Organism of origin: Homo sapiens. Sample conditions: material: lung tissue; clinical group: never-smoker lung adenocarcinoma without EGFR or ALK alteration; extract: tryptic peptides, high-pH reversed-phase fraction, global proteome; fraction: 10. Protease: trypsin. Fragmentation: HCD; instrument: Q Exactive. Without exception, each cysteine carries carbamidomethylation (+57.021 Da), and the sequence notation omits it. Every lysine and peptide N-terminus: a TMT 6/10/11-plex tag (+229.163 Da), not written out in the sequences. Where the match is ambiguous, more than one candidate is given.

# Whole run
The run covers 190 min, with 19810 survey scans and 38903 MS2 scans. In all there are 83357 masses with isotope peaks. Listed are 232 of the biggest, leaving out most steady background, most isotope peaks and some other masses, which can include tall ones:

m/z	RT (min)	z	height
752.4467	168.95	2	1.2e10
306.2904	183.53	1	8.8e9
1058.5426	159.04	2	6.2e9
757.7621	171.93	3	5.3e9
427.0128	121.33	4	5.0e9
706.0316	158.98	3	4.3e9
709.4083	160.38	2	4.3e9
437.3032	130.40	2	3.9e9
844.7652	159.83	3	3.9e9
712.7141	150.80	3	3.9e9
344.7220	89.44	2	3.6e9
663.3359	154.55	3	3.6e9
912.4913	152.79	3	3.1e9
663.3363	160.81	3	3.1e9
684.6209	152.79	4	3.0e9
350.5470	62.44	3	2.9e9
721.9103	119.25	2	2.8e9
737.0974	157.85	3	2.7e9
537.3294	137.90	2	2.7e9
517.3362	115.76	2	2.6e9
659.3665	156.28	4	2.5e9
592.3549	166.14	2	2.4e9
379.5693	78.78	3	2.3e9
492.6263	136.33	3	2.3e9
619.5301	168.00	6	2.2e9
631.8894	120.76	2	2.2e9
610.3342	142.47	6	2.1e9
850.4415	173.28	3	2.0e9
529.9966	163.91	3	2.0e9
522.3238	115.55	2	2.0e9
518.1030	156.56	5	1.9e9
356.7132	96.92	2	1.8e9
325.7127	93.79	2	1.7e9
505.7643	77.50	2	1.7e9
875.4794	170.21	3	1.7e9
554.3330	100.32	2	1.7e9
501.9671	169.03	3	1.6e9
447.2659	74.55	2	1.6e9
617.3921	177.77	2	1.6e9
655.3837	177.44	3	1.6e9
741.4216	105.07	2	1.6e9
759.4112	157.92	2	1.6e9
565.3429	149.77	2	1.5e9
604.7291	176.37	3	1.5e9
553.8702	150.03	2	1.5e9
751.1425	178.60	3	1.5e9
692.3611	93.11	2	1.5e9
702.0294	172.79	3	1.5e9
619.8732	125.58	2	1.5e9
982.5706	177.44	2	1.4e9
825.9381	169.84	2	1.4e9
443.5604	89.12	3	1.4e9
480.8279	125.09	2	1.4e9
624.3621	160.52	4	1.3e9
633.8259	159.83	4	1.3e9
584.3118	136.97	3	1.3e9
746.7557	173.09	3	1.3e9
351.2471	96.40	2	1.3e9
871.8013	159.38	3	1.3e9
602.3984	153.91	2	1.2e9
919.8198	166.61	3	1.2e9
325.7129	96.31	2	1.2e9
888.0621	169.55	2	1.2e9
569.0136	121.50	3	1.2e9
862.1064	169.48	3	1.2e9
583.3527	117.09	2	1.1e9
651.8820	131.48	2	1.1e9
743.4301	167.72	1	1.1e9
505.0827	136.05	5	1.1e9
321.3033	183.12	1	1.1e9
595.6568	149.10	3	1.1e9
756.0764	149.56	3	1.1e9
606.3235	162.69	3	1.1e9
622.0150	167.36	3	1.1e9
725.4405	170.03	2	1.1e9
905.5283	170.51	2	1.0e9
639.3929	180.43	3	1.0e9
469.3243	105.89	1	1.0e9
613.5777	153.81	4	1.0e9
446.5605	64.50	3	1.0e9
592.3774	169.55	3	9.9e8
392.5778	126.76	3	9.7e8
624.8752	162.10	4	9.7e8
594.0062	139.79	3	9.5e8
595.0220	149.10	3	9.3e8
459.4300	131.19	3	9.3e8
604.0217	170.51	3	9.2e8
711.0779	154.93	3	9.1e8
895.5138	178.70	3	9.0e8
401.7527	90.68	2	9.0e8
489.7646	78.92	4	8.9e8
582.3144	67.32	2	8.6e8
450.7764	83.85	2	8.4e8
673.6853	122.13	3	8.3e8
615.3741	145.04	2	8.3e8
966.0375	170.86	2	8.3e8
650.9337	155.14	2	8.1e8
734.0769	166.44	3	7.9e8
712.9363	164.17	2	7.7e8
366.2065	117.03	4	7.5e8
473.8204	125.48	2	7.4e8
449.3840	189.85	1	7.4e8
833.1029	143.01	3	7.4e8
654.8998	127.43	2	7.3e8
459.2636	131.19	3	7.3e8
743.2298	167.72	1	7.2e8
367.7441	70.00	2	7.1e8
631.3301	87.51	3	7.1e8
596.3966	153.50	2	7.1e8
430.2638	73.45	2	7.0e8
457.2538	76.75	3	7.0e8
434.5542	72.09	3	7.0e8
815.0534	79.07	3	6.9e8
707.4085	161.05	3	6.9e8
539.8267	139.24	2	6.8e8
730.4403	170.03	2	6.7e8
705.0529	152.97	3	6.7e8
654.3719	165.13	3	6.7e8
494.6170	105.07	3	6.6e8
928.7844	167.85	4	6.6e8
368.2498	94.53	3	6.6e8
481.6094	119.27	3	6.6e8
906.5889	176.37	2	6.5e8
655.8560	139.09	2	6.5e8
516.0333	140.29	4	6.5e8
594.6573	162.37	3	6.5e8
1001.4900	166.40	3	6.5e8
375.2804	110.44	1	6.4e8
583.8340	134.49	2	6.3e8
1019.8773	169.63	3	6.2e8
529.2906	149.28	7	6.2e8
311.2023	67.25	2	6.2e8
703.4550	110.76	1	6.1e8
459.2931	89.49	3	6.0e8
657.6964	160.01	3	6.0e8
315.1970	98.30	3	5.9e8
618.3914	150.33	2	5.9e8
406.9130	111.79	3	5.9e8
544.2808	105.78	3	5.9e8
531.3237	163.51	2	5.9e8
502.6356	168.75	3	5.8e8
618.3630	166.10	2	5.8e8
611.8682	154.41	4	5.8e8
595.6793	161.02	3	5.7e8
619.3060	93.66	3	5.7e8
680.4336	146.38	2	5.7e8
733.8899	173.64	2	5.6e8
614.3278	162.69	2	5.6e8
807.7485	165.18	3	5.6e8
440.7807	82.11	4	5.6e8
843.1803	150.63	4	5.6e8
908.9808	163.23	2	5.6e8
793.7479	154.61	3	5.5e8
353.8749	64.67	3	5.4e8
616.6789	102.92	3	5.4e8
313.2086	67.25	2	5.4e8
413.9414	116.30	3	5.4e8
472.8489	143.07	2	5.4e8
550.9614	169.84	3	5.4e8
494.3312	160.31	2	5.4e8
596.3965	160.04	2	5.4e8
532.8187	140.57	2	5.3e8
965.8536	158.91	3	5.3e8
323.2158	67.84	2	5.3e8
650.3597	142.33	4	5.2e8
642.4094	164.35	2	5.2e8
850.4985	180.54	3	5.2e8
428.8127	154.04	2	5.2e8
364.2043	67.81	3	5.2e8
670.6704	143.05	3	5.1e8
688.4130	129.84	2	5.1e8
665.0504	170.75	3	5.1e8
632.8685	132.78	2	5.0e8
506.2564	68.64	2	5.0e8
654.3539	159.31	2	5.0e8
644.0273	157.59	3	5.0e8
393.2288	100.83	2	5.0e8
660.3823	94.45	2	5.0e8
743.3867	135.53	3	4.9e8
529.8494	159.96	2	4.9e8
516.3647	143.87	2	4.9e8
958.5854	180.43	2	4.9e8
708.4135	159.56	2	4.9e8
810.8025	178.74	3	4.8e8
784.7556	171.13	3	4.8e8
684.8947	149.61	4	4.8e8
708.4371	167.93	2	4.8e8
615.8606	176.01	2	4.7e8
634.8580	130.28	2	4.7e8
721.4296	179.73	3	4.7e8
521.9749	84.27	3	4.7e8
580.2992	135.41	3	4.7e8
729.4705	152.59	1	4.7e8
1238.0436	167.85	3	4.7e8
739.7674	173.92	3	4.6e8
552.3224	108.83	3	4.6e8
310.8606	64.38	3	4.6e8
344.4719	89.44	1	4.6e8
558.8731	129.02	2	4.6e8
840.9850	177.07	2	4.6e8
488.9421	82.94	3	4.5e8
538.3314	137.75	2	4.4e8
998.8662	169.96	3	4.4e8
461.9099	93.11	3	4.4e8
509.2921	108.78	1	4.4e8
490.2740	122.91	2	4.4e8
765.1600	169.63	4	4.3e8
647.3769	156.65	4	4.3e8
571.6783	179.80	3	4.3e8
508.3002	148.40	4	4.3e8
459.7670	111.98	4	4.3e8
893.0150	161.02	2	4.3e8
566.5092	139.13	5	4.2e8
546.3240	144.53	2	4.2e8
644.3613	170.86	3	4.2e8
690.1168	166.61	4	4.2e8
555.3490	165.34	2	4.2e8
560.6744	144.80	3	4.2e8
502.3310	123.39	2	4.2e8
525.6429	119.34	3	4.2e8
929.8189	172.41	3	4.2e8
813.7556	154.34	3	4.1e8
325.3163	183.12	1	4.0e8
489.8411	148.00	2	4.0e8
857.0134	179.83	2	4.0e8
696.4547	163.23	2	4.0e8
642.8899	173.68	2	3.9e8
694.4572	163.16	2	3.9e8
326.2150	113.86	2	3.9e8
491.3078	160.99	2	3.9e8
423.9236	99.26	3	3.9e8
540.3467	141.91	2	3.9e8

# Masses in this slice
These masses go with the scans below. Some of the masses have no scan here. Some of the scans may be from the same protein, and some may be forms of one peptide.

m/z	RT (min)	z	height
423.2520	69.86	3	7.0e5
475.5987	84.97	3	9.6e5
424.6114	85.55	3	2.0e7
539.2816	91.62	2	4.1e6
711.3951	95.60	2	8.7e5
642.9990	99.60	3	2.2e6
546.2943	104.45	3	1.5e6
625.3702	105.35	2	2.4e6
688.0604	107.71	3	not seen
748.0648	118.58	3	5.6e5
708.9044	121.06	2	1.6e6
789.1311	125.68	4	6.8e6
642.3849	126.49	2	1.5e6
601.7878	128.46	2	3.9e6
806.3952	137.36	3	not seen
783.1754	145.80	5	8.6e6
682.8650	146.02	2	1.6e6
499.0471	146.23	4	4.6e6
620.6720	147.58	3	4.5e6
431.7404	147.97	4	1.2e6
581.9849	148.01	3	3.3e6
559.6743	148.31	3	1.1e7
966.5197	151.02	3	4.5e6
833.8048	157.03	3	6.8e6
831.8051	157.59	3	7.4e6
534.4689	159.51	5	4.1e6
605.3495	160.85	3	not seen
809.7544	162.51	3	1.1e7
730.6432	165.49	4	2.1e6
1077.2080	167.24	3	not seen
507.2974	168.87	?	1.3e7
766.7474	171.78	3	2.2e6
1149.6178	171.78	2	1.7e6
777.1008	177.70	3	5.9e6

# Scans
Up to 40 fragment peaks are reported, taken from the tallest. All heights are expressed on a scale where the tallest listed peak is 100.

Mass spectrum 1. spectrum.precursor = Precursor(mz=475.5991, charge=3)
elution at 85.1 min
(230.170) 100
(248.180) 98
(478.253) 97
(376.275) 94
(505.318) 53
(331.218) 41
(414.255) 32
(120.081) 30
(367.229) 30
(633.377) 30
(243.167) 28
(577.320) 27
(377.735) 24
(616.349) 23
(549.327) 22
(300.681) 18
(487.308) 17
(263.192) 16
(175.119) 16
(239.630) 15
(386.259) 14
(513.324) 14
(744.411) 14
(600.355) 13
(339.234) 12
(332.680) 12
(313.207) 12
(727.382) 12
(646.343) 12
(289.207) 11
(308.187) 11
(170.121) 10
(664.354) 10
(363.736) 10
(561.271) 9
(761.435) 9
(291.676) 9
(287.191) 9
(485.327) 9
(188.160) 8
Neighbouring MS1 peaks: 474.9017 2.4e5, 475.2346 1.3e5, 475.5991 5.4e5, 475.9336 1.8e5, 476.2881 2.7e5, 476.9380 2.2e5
What it could be:
1. TM[Oxidation]VSQQEK 0.99
Source protein: ATP-binding cassette sub-family D member 3 (ABCD3, P28288)
Peaks accounted for:
- y1, 376.275
- y2, 505.318
- y3, 633.377
- y4, 761.435
- b1, 331.218
- b2, 478.253
- b3, 577.320
- b4, 664.354
- y2-H2O, 487.308
- y3-NH3, 616.349
- y3-H2O^2, 308.187
- y4-NH3, 744.411
- b2-CH4SO, 414.255
- b3-CH4SO, 513.324
- b4-CH4SO, 600.355
- b4-H2O, 646.343
- a3, 549.327
- whole tag, 230.170

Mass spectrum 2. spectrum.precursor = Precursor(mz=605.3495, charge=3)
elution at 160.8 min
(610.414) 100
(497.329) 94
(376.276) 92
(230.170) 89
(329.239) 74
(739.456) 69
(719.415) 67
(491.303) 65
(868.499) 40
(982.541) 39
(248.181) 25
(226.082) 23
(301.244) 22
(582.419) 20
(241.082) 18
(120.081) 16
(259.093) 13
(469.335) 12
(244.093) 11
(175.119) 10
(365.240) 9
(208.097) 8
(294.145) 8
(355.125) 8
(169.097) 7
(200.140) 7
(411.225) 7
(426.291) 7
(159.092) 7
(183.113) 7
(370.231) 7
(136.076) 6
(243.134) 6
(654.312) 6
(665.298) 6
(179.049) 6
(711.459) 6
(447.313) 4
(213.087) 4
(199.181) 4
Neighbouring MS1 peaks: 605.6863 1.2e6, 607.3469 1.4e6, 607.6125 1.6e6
What it could be:
1. VPAIEENLLDDK 0.99
Source protein: CREB-regulated transcription coactivator 2 (CRTC2, Q53ET0)
Peaks accounted for:
- y1, 376.276
- y2, 491.303
- y4, 719.415
- b1, 329.239
- b2, 426.291
- b3, 497.329
- b4, 610.414
- b5, 739.456
- b6, 868.499
- b7, 982.541
- a1, 301.244
- a3, 469.335
- a4, 582.419
- a5, 711.459
- int. PA, 169.097
- int. EN-H2O, 226.082
- int. EE-H2O, 241.082
- int. IE, 243.134
- int. EN, 244.093
- int. EE, 259.093
- int. PAIE, 411.225
- int. PAIEEN, 654.312
- whole tag, 230.170

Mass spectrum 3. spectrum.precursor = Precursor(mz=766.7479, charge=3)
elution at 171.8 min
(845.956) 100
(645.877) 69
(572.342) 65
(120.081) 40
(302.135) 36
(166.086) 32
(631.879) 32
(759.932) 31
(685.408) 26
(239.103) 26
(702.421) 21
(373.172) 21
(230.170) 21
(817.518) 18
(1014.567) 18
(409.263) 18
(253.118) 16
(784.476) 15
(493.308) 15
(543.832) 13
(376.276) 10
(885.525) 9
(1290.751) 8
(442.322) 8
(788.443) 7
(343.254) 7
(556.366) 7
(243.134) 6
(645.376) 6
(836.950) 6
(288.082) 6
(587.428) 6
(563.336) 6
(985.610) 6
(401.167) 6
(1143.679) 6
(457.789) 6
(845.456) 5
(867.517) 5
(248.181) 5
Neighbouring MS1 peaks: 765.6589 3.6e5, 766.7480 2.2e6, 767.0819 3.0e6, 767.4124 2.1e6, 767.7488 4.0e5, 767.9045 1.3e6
What it could be:
1. KTEPATGFIDGDLIESF 0.99
Source protein: DNA damage-binding protein 1 (DDB1, Q16531)
Peaks accounted for:
- y1, 166.086
- y2, 253.118
- b1, 587.428
- b3, 817.518
- b3^2, 409.263
- b4^2, 457.789
- b5, 985.610
- b5^2, 493.308
- b6^2, 543.832
- b7, 1143.679
- b7^2, 572.342
- b8, 1290.751
- b8^2, 645.877
- b9^2, 702.421
- b10^2, 759.932
- b11^2, 788.443
- b12^2, 845.956
- b7-H2O^2, 563.336
- b12-H2O^2, 836.950
- int. IE, 243.134
- int. DGD, 288.082
- int. IDGD, 401.167
- imm. F, 120.081
- whole tag, 230.170

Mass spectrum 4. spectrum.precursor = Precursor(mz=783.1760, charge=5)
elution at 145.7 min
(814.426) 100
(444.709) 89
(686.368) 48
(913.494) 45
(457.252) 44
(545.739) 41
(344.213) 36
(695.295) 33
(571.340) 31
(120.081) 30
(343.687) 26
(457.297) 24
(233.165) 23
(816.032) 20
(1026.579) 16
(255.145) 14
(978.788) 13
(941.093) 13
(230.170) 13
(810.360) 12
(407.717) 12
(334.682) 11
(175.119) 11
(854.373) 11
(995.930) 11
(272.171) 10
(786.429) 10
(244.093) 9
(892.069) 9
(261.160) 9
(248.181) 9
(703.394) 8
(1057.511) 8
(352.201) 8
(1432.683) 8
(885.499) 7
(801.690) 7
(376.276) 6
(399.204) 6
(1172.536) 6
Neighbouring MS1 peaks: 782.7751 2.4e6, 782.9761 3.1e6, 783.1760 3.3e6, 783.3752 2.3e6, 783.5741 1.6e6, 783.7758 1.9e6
What it could be:
1. NLNDQVLFIDQGNRPLFEDM[Oxidation]TDSDCRDNAPR selected as M+1 0.75
2. NLNDQVLFIDQGNRP[Oxidation]LFEDMTDSDCRDNAPR selected as M+1 0.10
These differ only in where the modification sits.
Source protein: Interleukin-18 (IL18, Q14116)
Peaks accounted for, assuming the first:
- y1, 175.119
- y2, 272.171
- y4, 457.252
- y7^2, 444.709
- y9^2, 545.739
- b1, 344.213
- b2, 457.297
- b3, 571.340
- b4, 686.368
- b5, 814.426
- b6, 913.494
- b7, 1026.579
- y2-NH3, 255.145
- a5, 786.429
- a6, 885.499
- int. LF-CO, 233.165
- int. DQ, 244.093
- int. LF, 261.160
- imm. F, 120.081
- whole tag, 230.170

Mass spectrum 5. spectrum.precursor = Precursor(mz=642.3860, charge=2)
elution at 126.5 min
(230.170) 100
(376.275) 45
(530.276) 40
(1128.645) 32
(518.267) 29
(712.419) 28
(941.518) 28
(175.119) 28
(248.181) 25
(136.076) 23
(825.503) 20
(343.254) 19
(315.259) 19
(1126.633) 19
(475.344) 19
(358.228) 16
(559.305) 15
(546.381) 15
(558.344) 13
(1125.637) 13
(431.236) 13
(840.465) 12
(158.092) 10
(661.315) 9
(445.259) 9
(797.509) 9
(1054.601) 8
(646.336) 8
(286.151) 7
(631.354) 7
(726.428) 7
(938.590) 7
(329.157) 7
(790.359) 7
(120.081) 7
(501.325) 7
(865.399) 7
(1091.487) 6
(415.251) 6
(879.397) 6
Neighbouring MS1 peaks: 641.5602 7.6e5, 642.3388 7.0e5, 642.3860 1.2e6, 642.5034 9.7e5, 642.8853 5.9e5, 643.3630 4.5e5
What it could be:
1. ITGGPGLINGR 0.99
Source protein: Inactive serine protease PAMR1 (PAMR1, Q6UXH9)
Peaks accounted for:
- y1, 175.119
- y7, 726.428
- y9, 840.465
- y10, 941.518
- b1, 343.254
- b3, 501.325
- b4, 558.344
- b6, 712.419
- b7, 825.503
- b8, 938.590
- y1-NH3, 158.092
- y3-NH3, 329.157
- a1, 315.259
- a7, 797.509
- whole tag, 230.170

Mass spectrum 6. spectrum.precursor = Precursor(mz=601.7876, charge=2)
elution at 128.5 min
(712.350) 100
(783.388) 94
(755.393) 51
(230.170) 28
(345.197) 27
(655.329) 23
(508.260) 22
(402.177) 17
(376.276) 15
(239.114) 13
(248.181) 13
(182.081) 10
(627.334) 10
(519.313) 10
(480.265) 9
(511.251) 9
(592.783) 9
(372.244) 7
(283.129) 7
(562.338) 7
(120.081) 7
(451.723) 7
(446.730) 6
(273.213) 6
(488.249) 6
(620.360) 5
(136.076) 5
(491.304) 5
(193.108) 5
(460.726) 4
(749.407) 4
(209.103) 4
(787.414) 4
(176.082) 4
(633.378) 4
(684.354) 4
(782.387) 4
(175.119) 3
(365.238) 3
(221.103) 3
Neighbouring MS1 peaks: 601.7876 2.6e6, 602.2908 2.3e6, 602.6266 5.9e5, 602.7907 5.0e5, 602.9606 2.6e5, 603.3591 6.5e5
What it could be:
1. DYFGAHTY 0.99
Source protein: 6-phosphogluconate dehydrogenase, decarboxylating (PGD, P52209)
Peaks accounted for:
- y1, 182.081
- y2, 283.129
- b1, 345.197
- b2, 508.260
- b3, 655.329
- b4, 712.350
- b5, 783.388
- b6^2, 460.726
- b7^2, 511.251
- y3-H2O, 402.177
- b6-H2O^2, 451.723
- a2, 480.265
- a3, 627.334
- a4, 684.354
- a5, 755.393
- precursor-H2O^2, 592.783
- int. AH, 209.103
- int. HT-H2O, 221.103
- int. HT, 239.114
- imm. F, 120.081
- imm. Y, 136.076
- whole tag, 230.170

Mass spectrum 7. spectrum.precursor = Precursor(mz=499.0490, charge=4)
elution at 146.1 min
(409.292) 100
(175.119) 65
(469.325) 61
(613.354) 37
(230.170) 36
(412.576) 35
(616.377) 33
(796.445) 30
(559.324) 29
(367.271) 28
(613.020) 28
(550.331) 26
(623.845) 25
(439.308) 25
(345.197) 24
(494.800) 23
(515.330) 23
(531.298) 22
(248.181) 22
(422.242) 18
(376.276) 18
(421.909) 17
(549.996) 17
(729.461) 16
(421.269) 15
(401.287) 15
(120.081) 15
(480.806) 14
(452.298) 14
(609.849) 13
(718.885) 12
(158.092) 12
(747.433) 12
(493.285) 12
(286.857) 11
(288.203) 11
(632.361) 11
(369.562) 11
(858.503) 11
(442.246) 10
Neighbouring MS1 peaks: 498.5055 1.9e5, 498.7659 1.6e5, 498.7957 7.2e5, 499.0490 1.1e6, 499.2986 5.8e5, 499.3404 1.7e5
What it could be:
1. DKRFEELTNLIR selected as M+1 0.99
Source protein: Eukaryotic translation initiation factor 3 subunit C-like protein (EIF3CL, B5ME19) (or a close relative)
Peaks accounted for:
- y1, 175.119
- y2, 288.203
- y3, 401.287
- y4, 515.330
- y5, 616.377
- y6, 729.461
- y7, 858.503
- y11^3, 549.996
- b1, 345.197
- b3^3, 286.857
- b6^2, 632.361
- b6^3, 421.909
- b8^3, 493.285
- b9^2, 796.445
- b9^3, 531.298
- y1-NH3, 158.092
- b3-NH3^2, 421.269
- b4-NH3^2, 494.800
- b5-NH3^2, 559.324
- b6-NH3^2, 623.845
- imm. F, 120.081
- whole tag, 230.170
- b6^3+i, 422.242
- y11^3+i, 550.331

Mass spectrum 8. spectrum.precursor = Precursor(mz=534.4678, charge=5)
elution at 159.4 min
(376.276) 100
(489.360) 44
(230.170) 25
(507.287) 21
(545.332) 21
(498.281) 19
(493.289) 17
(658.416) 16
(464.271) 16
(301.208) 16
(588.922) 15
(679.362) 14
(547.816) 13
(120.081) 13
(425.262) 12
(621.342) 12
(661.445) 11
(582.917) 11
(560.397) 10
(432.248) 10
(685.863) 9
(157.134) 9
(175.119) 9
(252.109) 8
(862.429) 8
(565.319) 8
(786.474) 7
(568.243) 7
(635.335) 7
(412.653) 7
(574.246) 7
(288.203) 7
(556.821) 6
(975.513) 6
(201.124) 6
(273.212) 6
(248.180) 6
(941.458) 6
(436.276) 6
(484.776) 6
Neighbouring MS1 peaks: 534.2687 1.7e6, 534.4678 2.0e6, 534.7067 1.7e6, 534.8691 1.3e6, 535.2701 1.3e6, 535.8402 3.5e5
What it could be: no confident match

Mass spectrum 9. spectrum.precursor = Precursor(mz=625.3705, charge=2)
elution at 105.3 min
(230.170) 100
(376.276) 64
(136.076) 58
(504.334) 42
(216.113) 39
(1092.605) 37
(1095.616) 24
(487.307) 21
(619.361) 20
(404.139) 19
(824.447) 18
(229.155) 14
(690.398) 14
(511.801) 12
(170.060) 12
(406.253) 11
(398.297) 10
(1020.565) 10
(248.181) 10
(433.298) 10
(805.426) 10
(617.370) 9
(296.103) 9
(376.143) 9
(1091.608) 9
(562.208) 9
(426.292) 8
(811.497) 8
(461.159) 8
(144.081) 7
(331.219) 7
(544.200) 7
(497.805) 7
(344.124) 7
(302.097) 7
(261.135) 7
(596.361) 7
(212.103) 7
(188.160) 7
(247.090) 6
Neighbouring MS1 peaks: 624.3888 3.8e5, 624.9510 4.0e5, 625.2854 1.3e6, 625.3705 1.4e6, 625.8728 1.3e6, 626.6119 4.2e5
What it could be:
1. PVGGNYGK 0.98
Source protein: Eukaryotic translation initiation factor 3 subunit C-like protein (EIF3CL, B5ME19) (or a close relative)
Peaks accounted for:
- y1, 376.276
- y2, 433.298
- y3, 596.361
- y6, 824.447
- b2, 426.292
- a2, 398.297
- imm. Y, 136.076
- whole tag, 230.170

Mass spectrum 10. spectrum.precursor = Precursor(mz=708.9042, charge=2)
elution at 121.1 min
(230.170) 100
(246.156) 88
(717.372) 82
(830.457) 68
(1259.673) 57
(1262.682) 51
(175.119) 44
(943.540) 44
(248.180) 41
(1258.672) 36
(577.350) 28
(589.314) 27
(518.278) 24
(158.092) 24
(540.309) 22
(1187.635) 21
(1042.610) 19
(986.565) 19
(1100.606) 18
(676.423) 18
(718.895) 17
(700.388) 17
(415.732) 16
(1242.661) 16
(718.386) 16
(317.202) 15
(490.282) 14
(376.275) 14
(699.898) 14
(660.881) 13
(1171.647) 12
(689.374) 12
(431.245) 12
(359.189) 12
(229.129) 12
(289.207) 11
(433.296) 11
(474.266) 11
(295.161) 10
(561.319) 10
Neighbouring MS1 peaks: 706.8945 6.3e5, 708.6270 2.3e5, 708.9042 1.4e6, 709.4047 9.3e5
What it could be:
1. SNSAQLLVEAR 0.99
Source protein: E3 ubiquitin-protein ligase ARIH2 (ARIH2, O95376)
Peaks accounted for:
- y1, 175.119
- y2, 246.156
- y4, 474.266
- y9, 986.565
- y10, 1100.606
- b1, 317.202
- b2, 431.245
- b3, 518.278
- b4, 589.314
- b5, 717.372
- b6, 830.457
- b7, 943.540
- b8, 1042.610
- b9, 1171.647
- y1-NH3, 158.092
- y2-NH3, 229.129
- a1, 289.207
- a3, 490.282
- a4, 561.319
- a5, 689.374
- precursor-H2O^2, 699.898
- precursor-NH3^2, 700.388
- whole tag, 230.170

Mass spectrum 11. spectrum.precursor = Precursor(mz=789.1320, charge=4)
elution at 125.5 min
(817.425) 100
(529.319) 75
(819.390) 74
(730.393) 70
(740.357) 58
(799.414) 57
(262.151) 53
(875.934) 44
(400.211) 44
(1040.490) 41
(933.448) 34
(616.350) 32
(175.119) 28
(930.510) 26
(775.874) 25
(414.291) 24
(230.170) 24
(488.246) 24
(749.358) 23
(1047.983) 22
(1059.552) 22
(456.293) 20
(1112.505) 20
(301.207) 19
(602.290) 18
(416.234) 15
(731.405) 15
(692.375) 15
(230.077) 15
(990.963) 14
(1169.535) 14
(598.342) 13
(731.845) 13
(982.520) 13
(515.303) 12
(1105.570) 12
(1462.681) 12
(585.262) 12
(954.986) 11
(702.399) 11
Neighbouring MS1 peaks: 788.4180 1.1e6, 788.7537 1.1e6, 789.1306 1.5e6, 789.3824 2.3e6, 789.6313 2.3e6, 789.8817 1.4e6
What it could be:
1. ALDSNSLENDDLSAPGREPGHFNPESR 0.99
Source protein: Leucine-rich repeat flightless-interacting protein 1 (LRRFIP1, Q32MZ4)
Peaks accounted for:
- y1, 175.119
- y2, 262.151
- y4, 488.246
- y5, 602.290
- y6, 749.358
- y9, 1040.490
- y10, 1169.535
- y13^2, 740.357
- y14^2, 775.874
- y15^2, 819.390
- y16^2, 875.934
- y17^2, 933.448
- y18^2, 990.963
- y19^2, 1047.983
- y20^2, 1112.505
- b1, 301.207
- b2, 414.291
- b3, 529.319
- b4, 616.350
- b5, 730.393
- b6, 817.425
- b7, 930.510
- b8, 1059.552
- y13-NH3, 1462.681
- y13-NH3^2, 731.845
- b4-H2O, 598.342
- b6-H2O, 799.414
- a5, 702.399
- int. ND, 230.077
- whole tag, 230.170

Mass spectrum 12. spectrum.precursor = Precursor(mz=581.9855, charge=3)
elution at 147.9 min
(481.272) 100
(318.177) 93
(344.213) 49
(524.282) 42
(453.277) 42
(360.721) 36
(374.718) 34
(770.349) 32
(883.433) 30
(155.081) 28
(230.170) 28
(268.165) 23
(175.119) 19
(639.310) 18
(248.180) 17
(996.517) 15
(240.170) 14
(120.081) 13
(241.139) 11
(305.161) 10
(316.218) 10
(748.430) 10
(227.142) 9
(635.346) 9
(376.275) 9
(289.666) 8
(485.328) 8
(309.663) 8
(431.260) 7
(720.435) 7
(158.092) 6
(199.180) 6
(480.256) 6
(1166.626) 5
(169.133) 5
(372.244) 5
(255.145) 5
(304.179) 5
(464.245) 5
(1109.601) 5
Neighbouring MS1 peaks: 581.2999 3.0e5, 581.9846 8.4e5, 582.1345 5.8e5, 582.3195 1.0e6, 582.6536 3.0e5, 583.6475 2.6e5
What it could be:
1. NHPGLLLMDTTFR 0.99
Source protein: Pyruvate carboxylase, mitochondrial (PC, P11498)
Peaks accounted for:
- y1, 175.119
- y4, 524.282
- y5, 639.310
- y6, 770.349
- y7, 883.433
- y8, 996.517
- y9, 1109.601
- y10, 1166.626
- b1, 344.213
- b2, 481.272
- b2^2, 241.139
- b3^2, 289.666
- b4, 635.346
- b4^2, 318.177
- b5, 748.430
- b5^2, 374.718
- b6^2, 431.260
- y1-NH3, 158.092
- y2-H2O, 304.179
- y2-NH3, 305.161
- b2-NH3, 464.245
- b4-NH3^2, 309.663
- a1, 316.218
- a2, 453.277
- a5, 720.435
- int. PG, 155.081
- int. PGL, 268.165
- imm. F, 120.081
- whole tag, 230.170

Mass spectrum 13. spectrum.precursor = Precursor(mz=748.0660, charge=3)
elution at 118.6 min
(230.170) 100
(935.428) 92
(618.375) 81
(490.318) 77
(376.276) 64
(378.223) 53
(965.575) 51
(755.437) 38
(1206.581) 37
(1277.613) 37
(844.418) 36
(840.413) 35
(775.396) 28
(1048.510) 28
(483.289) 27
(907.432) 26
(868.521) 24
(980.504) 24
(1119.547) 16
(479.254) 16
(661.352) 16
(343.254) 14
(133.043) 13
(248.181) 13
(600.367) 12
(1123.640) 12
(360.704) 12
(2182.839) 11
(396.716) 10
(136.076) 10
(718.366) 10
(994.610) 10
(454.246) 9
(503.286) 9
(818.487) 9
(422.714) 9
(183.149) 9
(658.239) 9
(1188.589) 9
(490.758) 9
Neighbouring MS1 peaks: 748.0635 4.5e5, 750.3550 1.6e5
What it could be:
1. ICGTGGCLASAPLHQNK 0.99
Source protein: SPRY domain-containing protein 7 (SPRYD7, Q5W111)
Peaks accounted for:
- y1, 376.276
- y2, 490.318
- y3, 618.375
- y4, 755.437
- y4^2, 378.223
- y5, 868.521
- y6, 965.575
- y6^2, 483.289
- y8, 1123.640
- b1, 343.254
- b2, 503.286
- b4, 661.352
- b6, 775.396
- b7, 935.428
- b8, 1048.510
- b9, 1119.547
- b10, 1206.581
- b11, 1277.613
- y3-H2O, 600.367
- a7, 907.432
- imm. C(cam), 133.043
- whole tag, 230.170

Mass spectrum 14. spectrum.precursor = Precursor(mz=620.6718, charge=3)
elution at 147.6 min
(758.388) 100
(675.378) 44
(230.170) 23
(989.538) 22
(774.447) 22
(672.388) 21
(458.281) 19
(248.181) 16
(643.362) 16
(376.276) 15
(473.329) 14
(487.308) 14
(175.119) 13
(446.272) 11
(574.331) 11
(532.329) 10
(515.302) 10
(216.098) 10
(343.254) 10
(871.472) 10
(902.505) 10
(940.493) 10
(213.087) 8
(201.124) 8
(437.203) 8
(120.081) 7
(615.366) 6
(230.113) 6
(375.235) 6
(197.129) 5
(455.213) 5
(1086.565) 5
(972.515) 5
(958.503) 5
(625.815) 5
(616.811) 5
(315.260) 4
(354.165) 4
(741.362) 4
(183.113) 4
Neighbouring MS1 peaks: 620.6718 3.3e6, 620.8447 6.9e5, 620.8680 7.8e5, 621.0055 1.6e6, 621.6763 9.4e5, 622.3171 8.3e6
What it could be:
1. IDGQDISQVTQASLR 0.99
Source protein: ATP-binding cassette sub-family B member 6 (ABCB6, Q9NP58)
Peaks accounted for:
- y1, 175.119
- y3, 375.235
- y4, 446.272
- y5, 574.331
- y6, 675.378
- y7, 774.447
- y8, 902.505
- y9, 989.538
- b1, 343.254
- b2, 458.281
- b3, 515.302
- b4, 643.362
- b5, 758.388
- b6, 871.472
- b7, 958.503
- b8, 1086.565
- y9-NH3, 972.515
- b5-NH3, 741.362
- b7-H2O, 940.493
- a1, 315.260
- a3, 487.308
- a4, 615.366
- int. IS-H2O, 183.113
- int. IS, 201.124
- int. SQ, 216.098
- int. TQ, 230.113
- whole tag, 230.170

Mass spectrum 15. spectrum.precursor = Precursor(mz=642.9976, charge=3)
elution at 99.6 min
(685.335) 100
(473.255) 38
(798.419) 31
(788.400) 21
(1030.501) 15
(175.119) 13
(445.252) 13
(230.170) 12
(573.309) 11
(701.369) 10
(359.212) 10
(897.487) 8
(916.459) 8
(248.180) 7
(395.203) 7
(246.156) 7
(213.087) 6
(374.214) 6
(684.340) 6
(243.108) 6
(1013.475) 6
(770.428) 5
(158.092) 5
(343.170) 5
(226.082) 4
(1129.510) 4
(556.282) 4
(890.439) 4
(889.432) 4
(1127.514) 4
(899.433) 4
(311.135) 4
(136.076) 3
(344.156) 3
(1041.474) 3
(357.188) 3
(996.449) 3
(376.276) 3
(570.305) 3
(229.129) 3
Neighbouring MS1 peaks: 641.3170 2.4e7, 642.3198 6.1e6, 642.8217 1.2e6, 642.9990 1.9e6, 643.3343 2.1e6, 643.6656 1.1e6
What it could be:
1. ENPDIVNQSQQAQAR 0.99
Source protein: E3 ubiquitin-protein ligase ARIH2 (ARIH2, O95376)
Peaks accounted for:
- y1, 175.119
- y2, 246.156
- y3, 374.214
- y4, 445.252
- y5, 573.309
- y6, 701.369
- y7, 788.400
- y8, 916.459
- y9, 1030.501
- b1, 359.212
- b2, 473.255
- b3, 570.305
- b4, 685.335
- b5, 798.419
- b6, 897.487
- y1-NH3, 158.092
- y2-NH3, 229.129
- y3-NH3, 357.188
- y5-NH3, 556.282
- y6-NH3, 684.340
- y8-NH3, 899.433
- y9-NH3, 1013.475
- a5, 770.428
- int. PD, 213.087
- int. NQ, 243.108
- int. QSQ, 344.156
- whole tag, 230.170

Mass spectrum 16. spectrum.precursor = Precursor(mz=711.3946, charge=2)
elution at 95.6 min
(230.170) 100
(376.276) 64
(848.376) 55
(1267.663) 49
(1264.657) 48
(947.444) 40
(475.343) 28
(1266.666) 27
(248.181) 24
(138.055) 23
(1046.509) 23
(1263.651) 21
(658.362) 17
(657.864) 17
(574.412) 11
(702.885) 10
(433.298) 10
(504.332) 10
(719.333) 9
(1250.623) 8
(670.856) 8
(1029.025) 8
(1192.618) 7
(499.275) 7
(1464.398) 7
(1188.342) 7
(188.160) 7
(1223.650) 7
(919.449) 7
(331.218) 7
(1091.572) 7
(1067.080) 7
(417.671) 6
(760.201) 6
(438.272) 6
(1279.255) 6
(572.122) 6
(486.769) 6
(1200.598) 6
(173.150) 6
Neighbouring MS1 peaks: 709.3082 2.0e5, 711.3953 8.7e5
What it could be:
1. TCNNEVVK 0.98
Source protein: Mediator of RNA polymerase II transcription subunit 6 (MED6, O75586)
Peaks accounted for:
- y1, 376.276
- y2, 475.343
- y3, 574.412
- y7, 1091.572
- b1, 331.218
- b4, 719.333
- b5, 848.376
- b6, 947.444
- b7, 1046.509
- a6, 919.449
- precursor-NH3^2, 702.885
- whole tag, 230.170

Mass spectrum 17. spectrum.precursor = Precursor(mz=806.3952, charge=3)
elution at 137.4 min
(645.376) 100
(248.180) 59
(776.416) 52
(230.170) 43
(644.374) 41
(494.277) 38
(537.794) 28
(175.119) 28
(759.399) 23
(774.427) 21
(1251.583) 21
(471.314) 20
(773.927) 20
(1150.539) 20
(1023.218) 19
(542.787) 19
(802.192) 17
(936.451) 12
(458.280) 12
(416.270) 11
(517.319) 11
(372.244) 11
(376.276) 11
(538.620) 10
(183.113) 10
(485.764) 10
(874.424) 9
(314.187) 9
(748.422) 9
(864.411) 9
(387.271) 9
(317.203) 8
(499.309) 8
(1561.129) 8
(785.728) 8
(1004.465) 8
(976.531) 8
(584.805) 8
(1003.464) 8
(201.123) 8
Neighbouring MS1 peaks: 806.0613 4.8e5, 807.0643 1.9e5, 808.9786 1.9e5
What it could be:
1. SVTQMVM[Oxidation]GSTFEDDQEVIR 0.90
Source protein: Cytochrome P450 20A1 (CYP20A1, Q6UW02)
Peaks accounted for:
- y1, 175.119
- y3, 387.271
- y5, 644.374
- y6, 759.399
- y7, 874.424
- y8, 1003.464
- y9, 1150.539
- y10, 1251.583
- b1, 317.203
- b2, 416.270
- b3, 517.319
- b4, 645.376
- b5, 776.416
- b3-H2O, 499.309
- a5, 748.422
- int. VT-H2O, 183.113
- int. VT, 201.123
- whole tag, 230.170
- y8+i, 1004.465

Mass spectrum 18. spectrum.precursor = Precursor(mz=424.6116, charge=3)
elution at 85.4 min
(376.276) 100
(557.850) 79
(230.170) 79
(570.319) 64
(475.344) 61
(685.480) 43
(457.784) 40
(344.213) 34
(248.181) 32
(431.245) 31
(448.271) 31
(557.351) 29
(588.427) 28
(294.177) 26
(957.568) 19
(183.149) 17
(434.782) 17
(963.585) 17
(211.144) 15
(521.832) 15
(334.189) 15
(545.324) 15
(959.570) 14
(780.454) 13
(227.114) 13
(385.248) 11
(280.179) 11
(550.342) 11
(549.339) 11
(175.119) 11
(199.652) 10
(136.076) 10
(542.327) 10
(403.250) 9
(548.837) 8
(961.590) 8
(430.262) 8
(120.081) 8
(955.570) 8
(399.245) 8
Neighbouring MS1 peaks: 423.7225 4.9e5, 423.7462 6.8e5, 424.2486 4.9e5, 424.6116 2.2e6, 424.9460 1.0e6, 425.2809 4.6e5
What it could be:
1. NSRPLVK 0.99
Source protein: Ubiquitin recognition factor in ER-associated degradation protein 1 (UFD1, Q92890)
Peaks accounted for:
- y1, 376.276
- y2, 475.344
- y3, 588.427
- y4, 685.480
- b1, 344.213
- b2, 431.245
- b3^2, 294.177
- b5^2, 399.245
- b3-NH3, 570.319
- b4-NH3^2, 334.189
- b5-NH3, 780.454
- a2, 403.250
- int. PL-CO, 183.149
- int. PL, 211.144
- whole tag, 230.170

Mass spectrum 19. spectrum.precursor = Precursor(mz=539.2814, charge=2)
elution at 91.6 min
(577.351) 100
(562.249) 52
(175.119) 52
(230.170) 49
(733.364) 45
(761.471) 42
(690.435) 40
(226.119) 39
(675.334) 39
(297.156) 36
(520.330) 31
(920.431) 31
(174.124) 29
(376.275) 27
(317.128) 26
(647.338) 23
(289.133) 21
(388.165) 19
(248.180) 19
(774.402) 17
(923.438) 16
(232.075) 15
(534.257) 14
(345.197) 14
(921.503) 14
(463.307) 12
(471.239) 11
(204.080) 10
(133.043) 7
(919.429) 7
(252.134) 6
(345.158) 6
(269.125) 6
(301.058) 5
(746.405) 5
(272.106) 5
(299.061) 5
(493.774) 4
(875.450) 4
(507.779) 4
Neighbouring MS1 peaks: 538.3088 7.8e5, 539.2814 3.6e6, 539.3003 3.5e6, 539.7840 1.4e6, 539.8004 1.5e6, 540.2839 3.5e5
What it could be:
1. DGCIVER 0.95
Source protein: ATP-binding cassette sub-family B member 6 (ABCB6, Q9NP58)
Peaks accounted for:
- y1, 175.119
- y6, 733.364
- b1, 345.197
- b3, 562.249
- b4, 675.334
- b5, 774.402
- a3, 534.257
- a4, 647.338
- a5, 746.405
- imm. C(cam), 133.043
- whole tag, 230.170

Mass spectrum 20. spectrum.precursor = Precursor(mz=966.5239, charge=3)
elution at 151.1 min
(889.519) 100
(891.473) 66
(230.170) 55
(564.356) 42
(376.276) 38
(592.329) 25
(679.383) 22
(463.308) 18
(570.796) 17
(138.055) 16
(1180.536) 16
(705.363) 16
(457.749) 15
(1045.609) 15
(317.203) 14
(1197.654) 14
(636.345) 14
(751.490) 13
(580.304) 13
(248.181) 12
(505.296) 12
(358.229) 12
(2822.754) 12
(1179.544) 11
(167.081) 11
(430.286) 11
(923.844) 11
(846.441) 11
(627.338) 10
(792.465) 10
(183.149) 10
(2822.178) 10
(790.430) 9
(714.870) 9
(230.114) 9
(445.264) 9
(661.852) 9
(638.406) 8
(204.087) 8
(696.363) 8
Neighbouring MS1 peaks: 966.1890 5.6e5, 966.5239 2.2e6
What it could be:
1. QFSPTM[Oxidation]SPTLSSITQGVPLDTSK selected as M+1 0.85
Source protein: CREB-regulated transcription coactivator 2 (CRTC2, Q53ET0)
Peaks accounted for:
- y1, 376.276
- y2, 463.308
- y3, 564.356
- y4, 679.383
- y5, 792.465
- y6, 889.519
- y6^2, 445.264
- y8, 1045.609
- b1, 358.229
- b2, 505.296
- b3, 592.329
- b5, 790.430
- int. TQ, 230.114
- whole tag, 230.170

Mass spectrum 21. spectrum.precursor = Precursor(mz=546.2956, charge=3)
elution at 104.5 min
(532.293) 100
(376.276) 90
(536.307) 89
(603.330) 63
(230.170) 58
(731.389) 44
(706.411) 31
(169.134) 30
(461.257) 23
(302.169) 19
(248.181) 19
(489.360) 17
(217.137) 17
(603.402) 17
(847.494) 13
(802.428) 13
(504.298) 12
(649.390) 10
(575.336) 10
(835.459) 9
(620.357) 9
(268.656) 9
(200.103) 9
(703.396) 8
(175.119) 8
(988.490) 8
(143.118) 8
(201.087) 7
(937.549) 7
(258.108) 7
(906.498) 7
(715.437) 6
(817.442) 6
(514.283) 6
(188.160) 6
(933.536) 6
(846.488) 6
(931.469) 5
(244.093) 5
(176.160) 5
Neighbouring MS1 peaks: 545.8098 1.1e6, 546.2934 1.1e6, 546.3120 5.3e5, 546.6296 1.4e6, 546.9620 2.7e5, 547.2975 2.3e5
What it could be:
1. SGSAAQAEGLCK 0.99
Source protein: Dol-P-Man:Man(5)GlcNAc(2)-PP-Dol alpha-1,3-mannosyltransferase (ALG3, Q92685)
Peaks accounted for:
- y1, 376.276
- y2, 536.307
- y2^2, 268.656
- y3, 649.390
- y4, 706.411
- y5, 835.459
- y6, 906.498
- b3, 461.257
- b4, 532.293
- b5, 603.330
- b6, 731.389
- b7, 802.428
- b8, 931.469
- b9, 988.490
- y5-H2O, 817.442
- b4-H2O, 514.283
- a4, 504.298
- a5, 575.336
- a6, 703.396
- int. AQ, 200.103
- int. AE, 201.087
- int. AEG, 258.108
- whole tag, 230.170

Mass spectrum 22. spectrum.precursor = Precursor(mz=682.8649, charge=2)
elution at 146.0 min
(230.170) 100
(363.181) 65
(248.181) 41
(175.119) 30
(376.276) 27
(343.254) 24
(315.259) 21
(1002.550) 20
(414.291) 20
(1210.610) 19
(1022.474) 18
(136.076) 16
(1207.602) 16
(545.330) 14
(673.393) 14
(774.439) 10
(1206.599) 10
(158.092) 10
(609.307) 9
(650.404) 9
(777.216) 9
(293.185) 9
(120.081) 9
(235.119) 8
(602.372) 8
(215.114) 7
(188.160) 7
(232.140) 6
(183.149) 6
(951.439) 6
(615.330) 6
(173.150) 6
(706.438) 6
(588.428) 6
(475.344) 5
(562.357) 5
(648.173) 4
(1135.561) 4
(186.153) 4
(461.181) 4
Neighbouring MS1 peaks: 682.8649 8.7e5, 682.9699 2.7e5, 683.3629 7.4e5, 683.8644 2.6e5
What it could be:
1. IAMQTLDMGR 0.99
Source protein: Short-chain specific acyl-CoA dehydrogenase, mitochondrial (ACADS, P16219)
Peaks accounted for:
- y1, 175.119
- y2, 232.140
- y3, 363.181
- y8, 951.439
- y9, 1022.474
- b1, 343.254
- b2, 414.291
- b3, 545.330
- b4, 673.393
- b5, 774.439
- b7, 1002.550
- y1-NH3, 158.092
- y2-NH3, 215.114
- y4-NH3, 461.181
- a1, 315.259
- whole tag, 230.170

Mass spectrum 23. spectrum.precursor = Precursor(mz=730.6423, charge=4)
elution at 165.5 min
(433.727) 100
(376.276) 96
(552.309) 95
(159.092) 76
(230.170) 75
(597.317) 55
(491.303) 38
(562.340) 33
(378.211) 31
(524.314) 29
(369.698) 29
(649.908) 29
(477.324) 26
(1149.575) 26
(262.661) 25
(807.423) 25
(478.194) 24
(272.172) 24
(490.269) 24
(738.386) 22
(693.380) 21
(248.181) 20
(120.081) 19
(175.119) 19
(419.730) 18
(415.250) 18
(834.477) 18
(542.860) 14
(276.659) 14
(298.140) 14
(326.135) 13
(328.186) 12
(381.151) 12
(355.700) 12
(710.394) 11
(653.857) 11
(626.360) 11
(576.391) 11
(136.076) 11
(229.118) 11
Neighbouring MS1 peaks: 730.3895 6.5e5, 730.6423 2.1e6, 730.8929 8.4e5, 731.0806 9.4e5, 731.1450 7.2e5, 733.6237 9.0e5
What it could be:
1. QGHWQIVDLLLTHGADVNMADK 0.99
Source protein: Protein TANC2 (TANC2, Q9HCD6)
Peaks accounted for:
- y1, 376.276
- y2, 491.303
- y3, 562.340
- y4, 693.380
- y5, 807.423
- y9, 1149.575
- b2, 415.250
- b3, 552.309
- b3^2, 276.659
- b4, 738.386
- b4^2, 369.698
- b5^2, 433.727
- b6^2, 490.269
- b8^2, 597.317
- b9^2, 653.857
- b10^2, 710.394
- a3, 524.314
- int. DL, 229.118
- int. IVD, 328.186
- int. HGAD, 381.151
- imm. W, 159.092
- whole tag, 230.170

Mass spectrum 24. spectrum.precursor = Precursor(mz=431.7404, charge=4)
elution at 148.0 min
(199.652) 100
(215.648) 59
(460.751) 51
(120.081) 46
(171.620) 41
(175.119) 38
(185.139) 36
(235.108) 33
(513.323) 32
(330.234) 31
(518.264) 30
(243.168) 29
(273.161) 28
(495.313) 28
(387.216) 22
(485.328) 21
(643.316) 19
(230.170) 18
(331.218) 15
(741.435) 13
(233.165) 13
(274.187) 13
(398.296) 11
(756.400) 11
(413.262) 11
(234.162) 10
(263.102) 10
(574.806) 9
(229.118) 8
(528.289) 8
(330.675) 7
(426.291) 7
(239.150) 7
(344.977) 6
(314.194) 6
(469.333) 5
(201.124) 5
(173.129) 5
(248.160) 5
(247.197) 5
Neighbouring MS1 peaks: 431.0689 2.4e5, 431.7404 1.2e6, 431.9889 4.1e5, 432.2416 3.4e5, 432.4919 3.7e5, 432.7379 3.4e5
What it could be: unknown

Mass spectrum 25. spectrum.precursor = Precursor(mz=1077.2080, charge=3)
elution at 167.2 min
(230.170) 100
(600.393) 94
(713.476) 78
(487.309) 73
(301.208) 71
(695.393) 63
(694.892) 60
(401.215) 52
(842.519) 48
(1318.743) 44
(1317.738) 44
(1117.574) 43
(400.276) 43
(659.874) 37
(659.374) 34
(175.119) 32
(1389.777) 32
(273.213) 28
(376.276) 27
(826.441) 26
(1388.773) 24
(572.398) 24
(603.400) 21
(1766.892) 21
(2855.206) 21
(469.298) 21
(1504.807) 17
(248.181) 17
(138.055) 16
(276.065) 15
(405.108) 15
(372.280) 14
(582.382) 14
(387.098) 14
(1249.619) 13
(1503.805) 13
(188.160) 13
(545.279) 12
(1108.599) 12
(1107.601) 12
What it could be:
1. AVSIIECDMN[Deamidated]VDFDAPLGYKEPER selected as M+2 0.65
2. AVSIIECDMNVDFDAPLGYKEPER selected as M+3 0.25
Deamidation and a 13C precursor both add about 1 Da.
Source protein: Ubiquitin recognition factor in ER-associated degradation protein 1 (UFD1, Q92890)
Peaks accounted for, assuming the first:
- y1, 175.119
- y3, 401.215
- y7, 1107.601
- y9, 1317.738
- y9^2, 659.374
- y10, 1388.773
- y10^2, 694.892
- y11, 1503.805
- b1, 301.208
- b2, 400.276
- b3, 487.309
- b4, 600.393
- b5, 713.476
- b6, 842.519
- b8, 1117.574
- b3-H2O, 469.298
- b4-H2O, 582.382
- a1, 273.213
- a2, 372.280
- a4, 572.398
- int. CD, 276.065
- int. ECD-H2O, 387.098
- int. ECD, 405.108
- whole tag, 230.170
- y9^2+i, 659.874
- y10^2+i, 695.393
- y7+i, 1108.599
- y9+i, 1318.743
- y10+i, 1389.777
- y11+i, 1504.807

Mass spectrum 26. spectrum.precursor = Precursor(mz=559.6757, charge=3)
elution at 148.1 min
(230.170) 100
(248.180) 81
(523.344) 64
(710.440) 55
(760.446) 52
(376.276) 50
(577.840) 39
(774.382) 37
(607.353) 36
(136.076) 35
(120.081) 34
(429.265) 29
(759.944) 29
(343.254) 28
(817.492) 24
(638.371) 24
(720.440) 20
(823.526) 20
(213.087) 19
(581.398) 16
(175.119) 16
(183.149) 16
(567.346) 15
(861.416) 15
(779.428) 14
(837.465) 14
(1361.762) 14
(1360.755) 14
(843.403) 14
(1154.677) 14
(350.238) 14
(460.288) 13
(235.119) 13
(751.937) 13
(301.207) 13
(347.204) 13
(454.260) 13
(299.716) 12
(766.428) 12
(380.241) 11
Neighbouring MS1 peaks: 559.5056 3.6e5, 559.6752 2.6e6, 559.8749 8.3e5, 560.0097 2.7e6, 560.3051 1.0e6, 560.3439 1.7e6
What it could be:
1. LVREIAQDFK 0.99
Source protein: Histone H3.3 (H3-3A, P84243) (or a close relative)
Peaks accounted for:
- y1, 376.276
- y2, 523.344
- y3, 638.371
- y4, 766.428
- y5, 837.465
- b1, 343.254
- b3^2, 299.716
- b8, 1154.677
- b8^2, 577.840
- b3-NH3, 581.398
- b4-NH3, 710.440
- b5-NH3, 823.526
- imm. F, 120.081
- whole tag, 230.170

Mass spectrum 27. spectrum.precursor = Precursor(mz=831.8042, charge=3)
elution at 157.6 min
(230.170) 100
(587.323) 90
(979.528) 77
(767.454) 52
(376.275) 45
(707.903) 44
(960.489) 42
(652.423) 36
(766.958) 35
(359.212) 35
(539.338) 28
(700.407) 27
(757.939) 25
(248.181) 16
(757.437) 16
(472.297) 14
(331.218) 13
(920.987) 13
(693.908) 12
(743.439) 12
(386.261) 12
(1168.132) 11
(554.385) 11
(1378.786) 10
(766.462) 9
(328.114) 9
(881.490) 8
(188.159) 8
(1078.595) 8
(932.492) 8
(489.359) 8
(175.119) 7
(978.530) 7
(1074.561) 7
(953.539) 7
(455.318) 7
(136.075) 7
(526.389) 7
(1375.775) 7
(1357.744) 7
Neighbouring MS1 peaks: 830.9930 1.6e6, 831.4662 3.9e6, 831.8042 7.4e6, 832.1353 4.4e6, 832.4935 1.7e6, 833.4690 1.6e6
What it could be:
1. ELDIMEPKVPDDIYK selected as M+1 0.99
Source protein: 26S proteasome non-ATPase regulatory subunit 2 (PSMD2, Q13200)
Peaks accounted for:
- y1, 376.275
- y2, 539.338
- y3, 652.423
- y4, 767.454
- y6, 979.528
- y7, 1078.595
- y9^2, 766.958
- y12^2, 953.539
- b1, 359.212
- b2, 472.297
- b3, 587.323
- b4, 700.407
- b6, 960.489
- b8^2, 707.903
- b9^2, 757.437
- b12^2, 920.987
- a1, 331.218
- a6, 932.492
- int. PDD, 328.114
- int. PK, 455.318
- int. PKV, 554.385
- int. PKVPD, 766.462
- int. PKVPDD, 881.490
- imm. Y, 136.075
- whole tag, 230.170
- b9^2+i, 757.939

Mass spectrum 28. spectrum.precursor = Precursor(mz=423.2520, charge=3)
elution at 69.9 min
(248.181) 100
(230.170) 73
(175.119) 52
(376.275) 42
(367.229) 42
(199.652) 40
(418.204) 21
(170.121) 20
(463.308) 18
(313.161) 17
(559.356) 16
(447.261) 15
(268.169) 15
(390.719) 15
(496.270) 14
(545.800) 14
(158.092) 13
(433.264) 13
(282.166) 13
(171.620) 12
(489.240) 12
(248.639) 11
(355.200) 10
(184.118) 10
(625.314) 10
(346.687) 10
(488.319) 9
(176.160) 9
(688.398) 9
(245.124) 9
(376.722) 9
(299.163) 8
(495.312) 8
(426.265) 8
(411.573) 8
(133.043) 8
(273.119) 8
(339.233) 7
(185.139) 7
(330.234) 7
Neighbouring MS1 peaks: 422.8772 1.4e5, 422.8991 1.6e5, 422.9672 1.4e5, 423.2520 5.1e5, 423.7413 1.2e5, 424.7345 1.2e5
What it could be:
1. GRHEALLSR 0.99
Source protein: ATP-binding cassette sub-family B member 6 (ABCB6, Q9NP58)
Peaks accounted for:
- y1, 175.119
- y4, 488.319
- y5, 559.356
- y6, 688.398
- b4^2, 355.200
- b5^2, 390.719
- b6^2, 447.261
- y1-NH3, 158.092
- y2-NH3, 245.124
- b2-NH3, 426.265
- b3-NH3^2, 282.166
- b4-NH3^2, 346.687
- whole tag, 230.170

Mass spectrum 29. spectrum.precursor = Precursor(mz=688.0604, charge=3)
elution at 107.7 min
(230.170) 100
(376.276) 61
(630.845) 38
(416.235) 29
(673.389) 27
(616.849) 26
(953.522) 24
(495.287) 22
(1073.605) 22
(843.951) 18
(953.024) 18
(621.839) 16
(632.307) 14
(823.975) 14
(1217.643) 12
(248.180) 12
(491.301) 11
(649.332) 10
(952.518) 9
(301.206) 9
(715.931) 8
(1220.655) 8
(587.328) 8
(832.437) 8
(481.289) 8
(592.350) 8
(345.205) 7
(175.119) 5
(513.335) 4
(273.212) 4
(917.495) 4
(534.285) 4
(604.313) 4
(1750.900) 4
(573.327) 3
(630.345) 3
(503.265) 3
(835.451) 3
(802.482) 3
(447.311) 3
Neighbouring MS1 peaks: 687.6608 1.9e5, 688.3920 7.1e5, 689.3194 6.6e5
What it could be:
1. ADSEKPSSIPTDK 0.99
Source protein: Procollagen-lysine,2-oxoglutarate 5-dioxygenase 2 (PLOD2, O00469)
Peaks accounted for:
- y1, 376.276
- y2, 491.301
- y3, 592.350
- y4^2, 345.205
- y5, 802.482
- y8, 1073.605
- y9^2, 715.931
- y11^2, 823.975
- b1, 301.206
- b2, 416.235
- b3, 503.265
- b4, 632.307
- b5^2, 495.287
- b7^2, 587.328
- b8^2, 630.845
- b12^2, 843.951
- b8-H2O^2, 621.839
- a1, 273.212
- a4, 604.313
- whole tag, 230.170

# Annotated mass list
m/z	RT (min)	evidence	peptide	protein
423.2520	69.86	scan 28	GRHEALLSR	ABCB6
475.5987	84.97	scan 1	TM[Oxidation]VSQQEK	ABCD3
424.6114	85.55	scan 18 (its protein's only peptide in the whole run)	NSRPLVK	UFD1 (rests on one peptide)
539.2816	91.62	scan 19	DGCIVER	ABCB6
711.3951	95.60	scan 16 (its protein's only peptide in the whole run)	TCNNEVVK	MED6 (rests on one peptide)
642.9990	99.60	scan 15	ENPDIVNQSQQAQAR	ARIH2
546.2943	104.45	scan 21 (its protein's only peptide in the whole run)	SGSAAQAEGLCK	ALG3 (rests on one peptide)
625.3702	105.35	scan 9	PVGGNYGK	EIF3CL (or a close relative)
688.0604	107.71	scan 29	ADSEKPSSIPTDK	PLOD2
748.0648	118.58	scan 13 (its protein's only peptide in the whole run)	ICGTGGCLASAPLHQNK	SPRYD7 (rests on one peptide)
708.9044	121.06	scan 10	SNSAQLLVEAR	ARIH2
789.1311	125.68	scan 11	ALDSNSLENDDLSAPGREPGHFNPESR	LRRFIP1
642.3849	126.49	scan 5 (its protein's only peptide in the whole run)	ITGGPGLINGR	PAMR1 (rests on one peptide)
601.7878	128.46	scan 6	DYFGAHTY	PGD
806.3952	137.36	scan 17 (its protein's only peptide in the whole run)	SVTQMVM[Oxidation]GSTFEDDQEVIR	CYP20A1 (rests on one peptide)
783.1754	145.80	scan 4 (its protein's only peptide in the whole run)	NLNDQVLFIDQGNRPLFEDM[Oxidation]TDSDCRDNAPR selected as M+1 (site uncertain)	IL18 (rests on one peptide)
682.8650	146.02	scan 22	IAMQTLDMGR	ACADS
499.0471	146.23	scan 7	DKRFEELTNLIR selected as M+1	EIF3CL (or a close relative)
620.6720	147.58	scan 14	IDGQDISQVTQASLR	ABCB6
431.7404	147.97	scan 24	unknown	-
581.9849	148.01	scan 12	NHPGLLLMDTTFR	PC
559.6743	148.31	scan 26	LVREIAQDFK	H3-3A (or a close relative)
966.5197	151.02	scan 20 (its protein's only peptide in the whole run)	QFSPTM[Oxidation]SPTLSSITQGVPLDTSK selected as M+1	CRTC2 (rests on one peptide)
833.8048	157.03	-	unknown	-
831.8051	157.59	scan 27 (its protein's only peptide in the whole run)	ELDIMEPKVPDDIYK selected as M+1	PSMD2 (rests on one peptide)
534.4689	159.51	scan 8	unknown	-
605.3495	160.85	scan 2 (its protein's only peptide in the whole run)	VPAIEENLLDDK	CRTC2 (rests on one peptide)
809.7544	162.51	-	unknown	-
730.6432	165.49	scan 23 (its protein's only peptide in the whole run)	QGHWQIVDLLLTHGADVNMADK	TANC2 (rests on one peptide)
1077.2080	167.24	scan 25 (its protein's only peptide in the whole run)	AVSIIECDMN[Deamidated]VDFDAPLGYKEPER selected as M+2 (uncertain)	UFD1 (rests on one peptide)
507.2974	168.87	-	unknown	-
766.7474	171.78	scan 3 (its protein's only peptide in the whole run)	KTEPATGFIDGDLIESF	DDB1 (rests on one peptide)
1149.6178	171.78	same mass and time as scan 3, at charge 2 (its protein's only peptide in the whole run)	KTEPATGFIDGDLIESF	DDB1 (rests on one peptide)
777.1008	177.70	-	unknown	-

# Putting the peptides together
- Scans 2 and 20: 2 peptides of CREB-regulated transcription coactivator 2 (CRTC2, Q53ET0). These scans cover residues 213-224 and 454-476 of its 693 residues.
- Scans 7 and 9: 2 peptides of Eukaryotic translation initiation factor 3 subunit C-like protein (EIF3CL, B5ME19). These scans cover residues 26-33 and 54-65 of its 914 residues. Each could also come from a close relative.
- Scans 10 and 15: 2 peptides of E3 ubiquitin-protein ligase ARIH2 (ARIH2, O95376). These scans cover residues 111-121 and 345-359 of its 493 residues.
- Scans 14, 19 and 28: 3 peptides of ATP-binding cassette sub-family B member 6 (ABCB6, Q9NP58). These scans cover residues 649-663 and 799-814 of its 842 residues.
- Scans 18 and 25: 2 peptides of Ubiquitin recognition factor in ER-associated degradation protein 1 (UFD1, Q92890). These scans cover residues 179-202 and 273-279 of its 307 residues.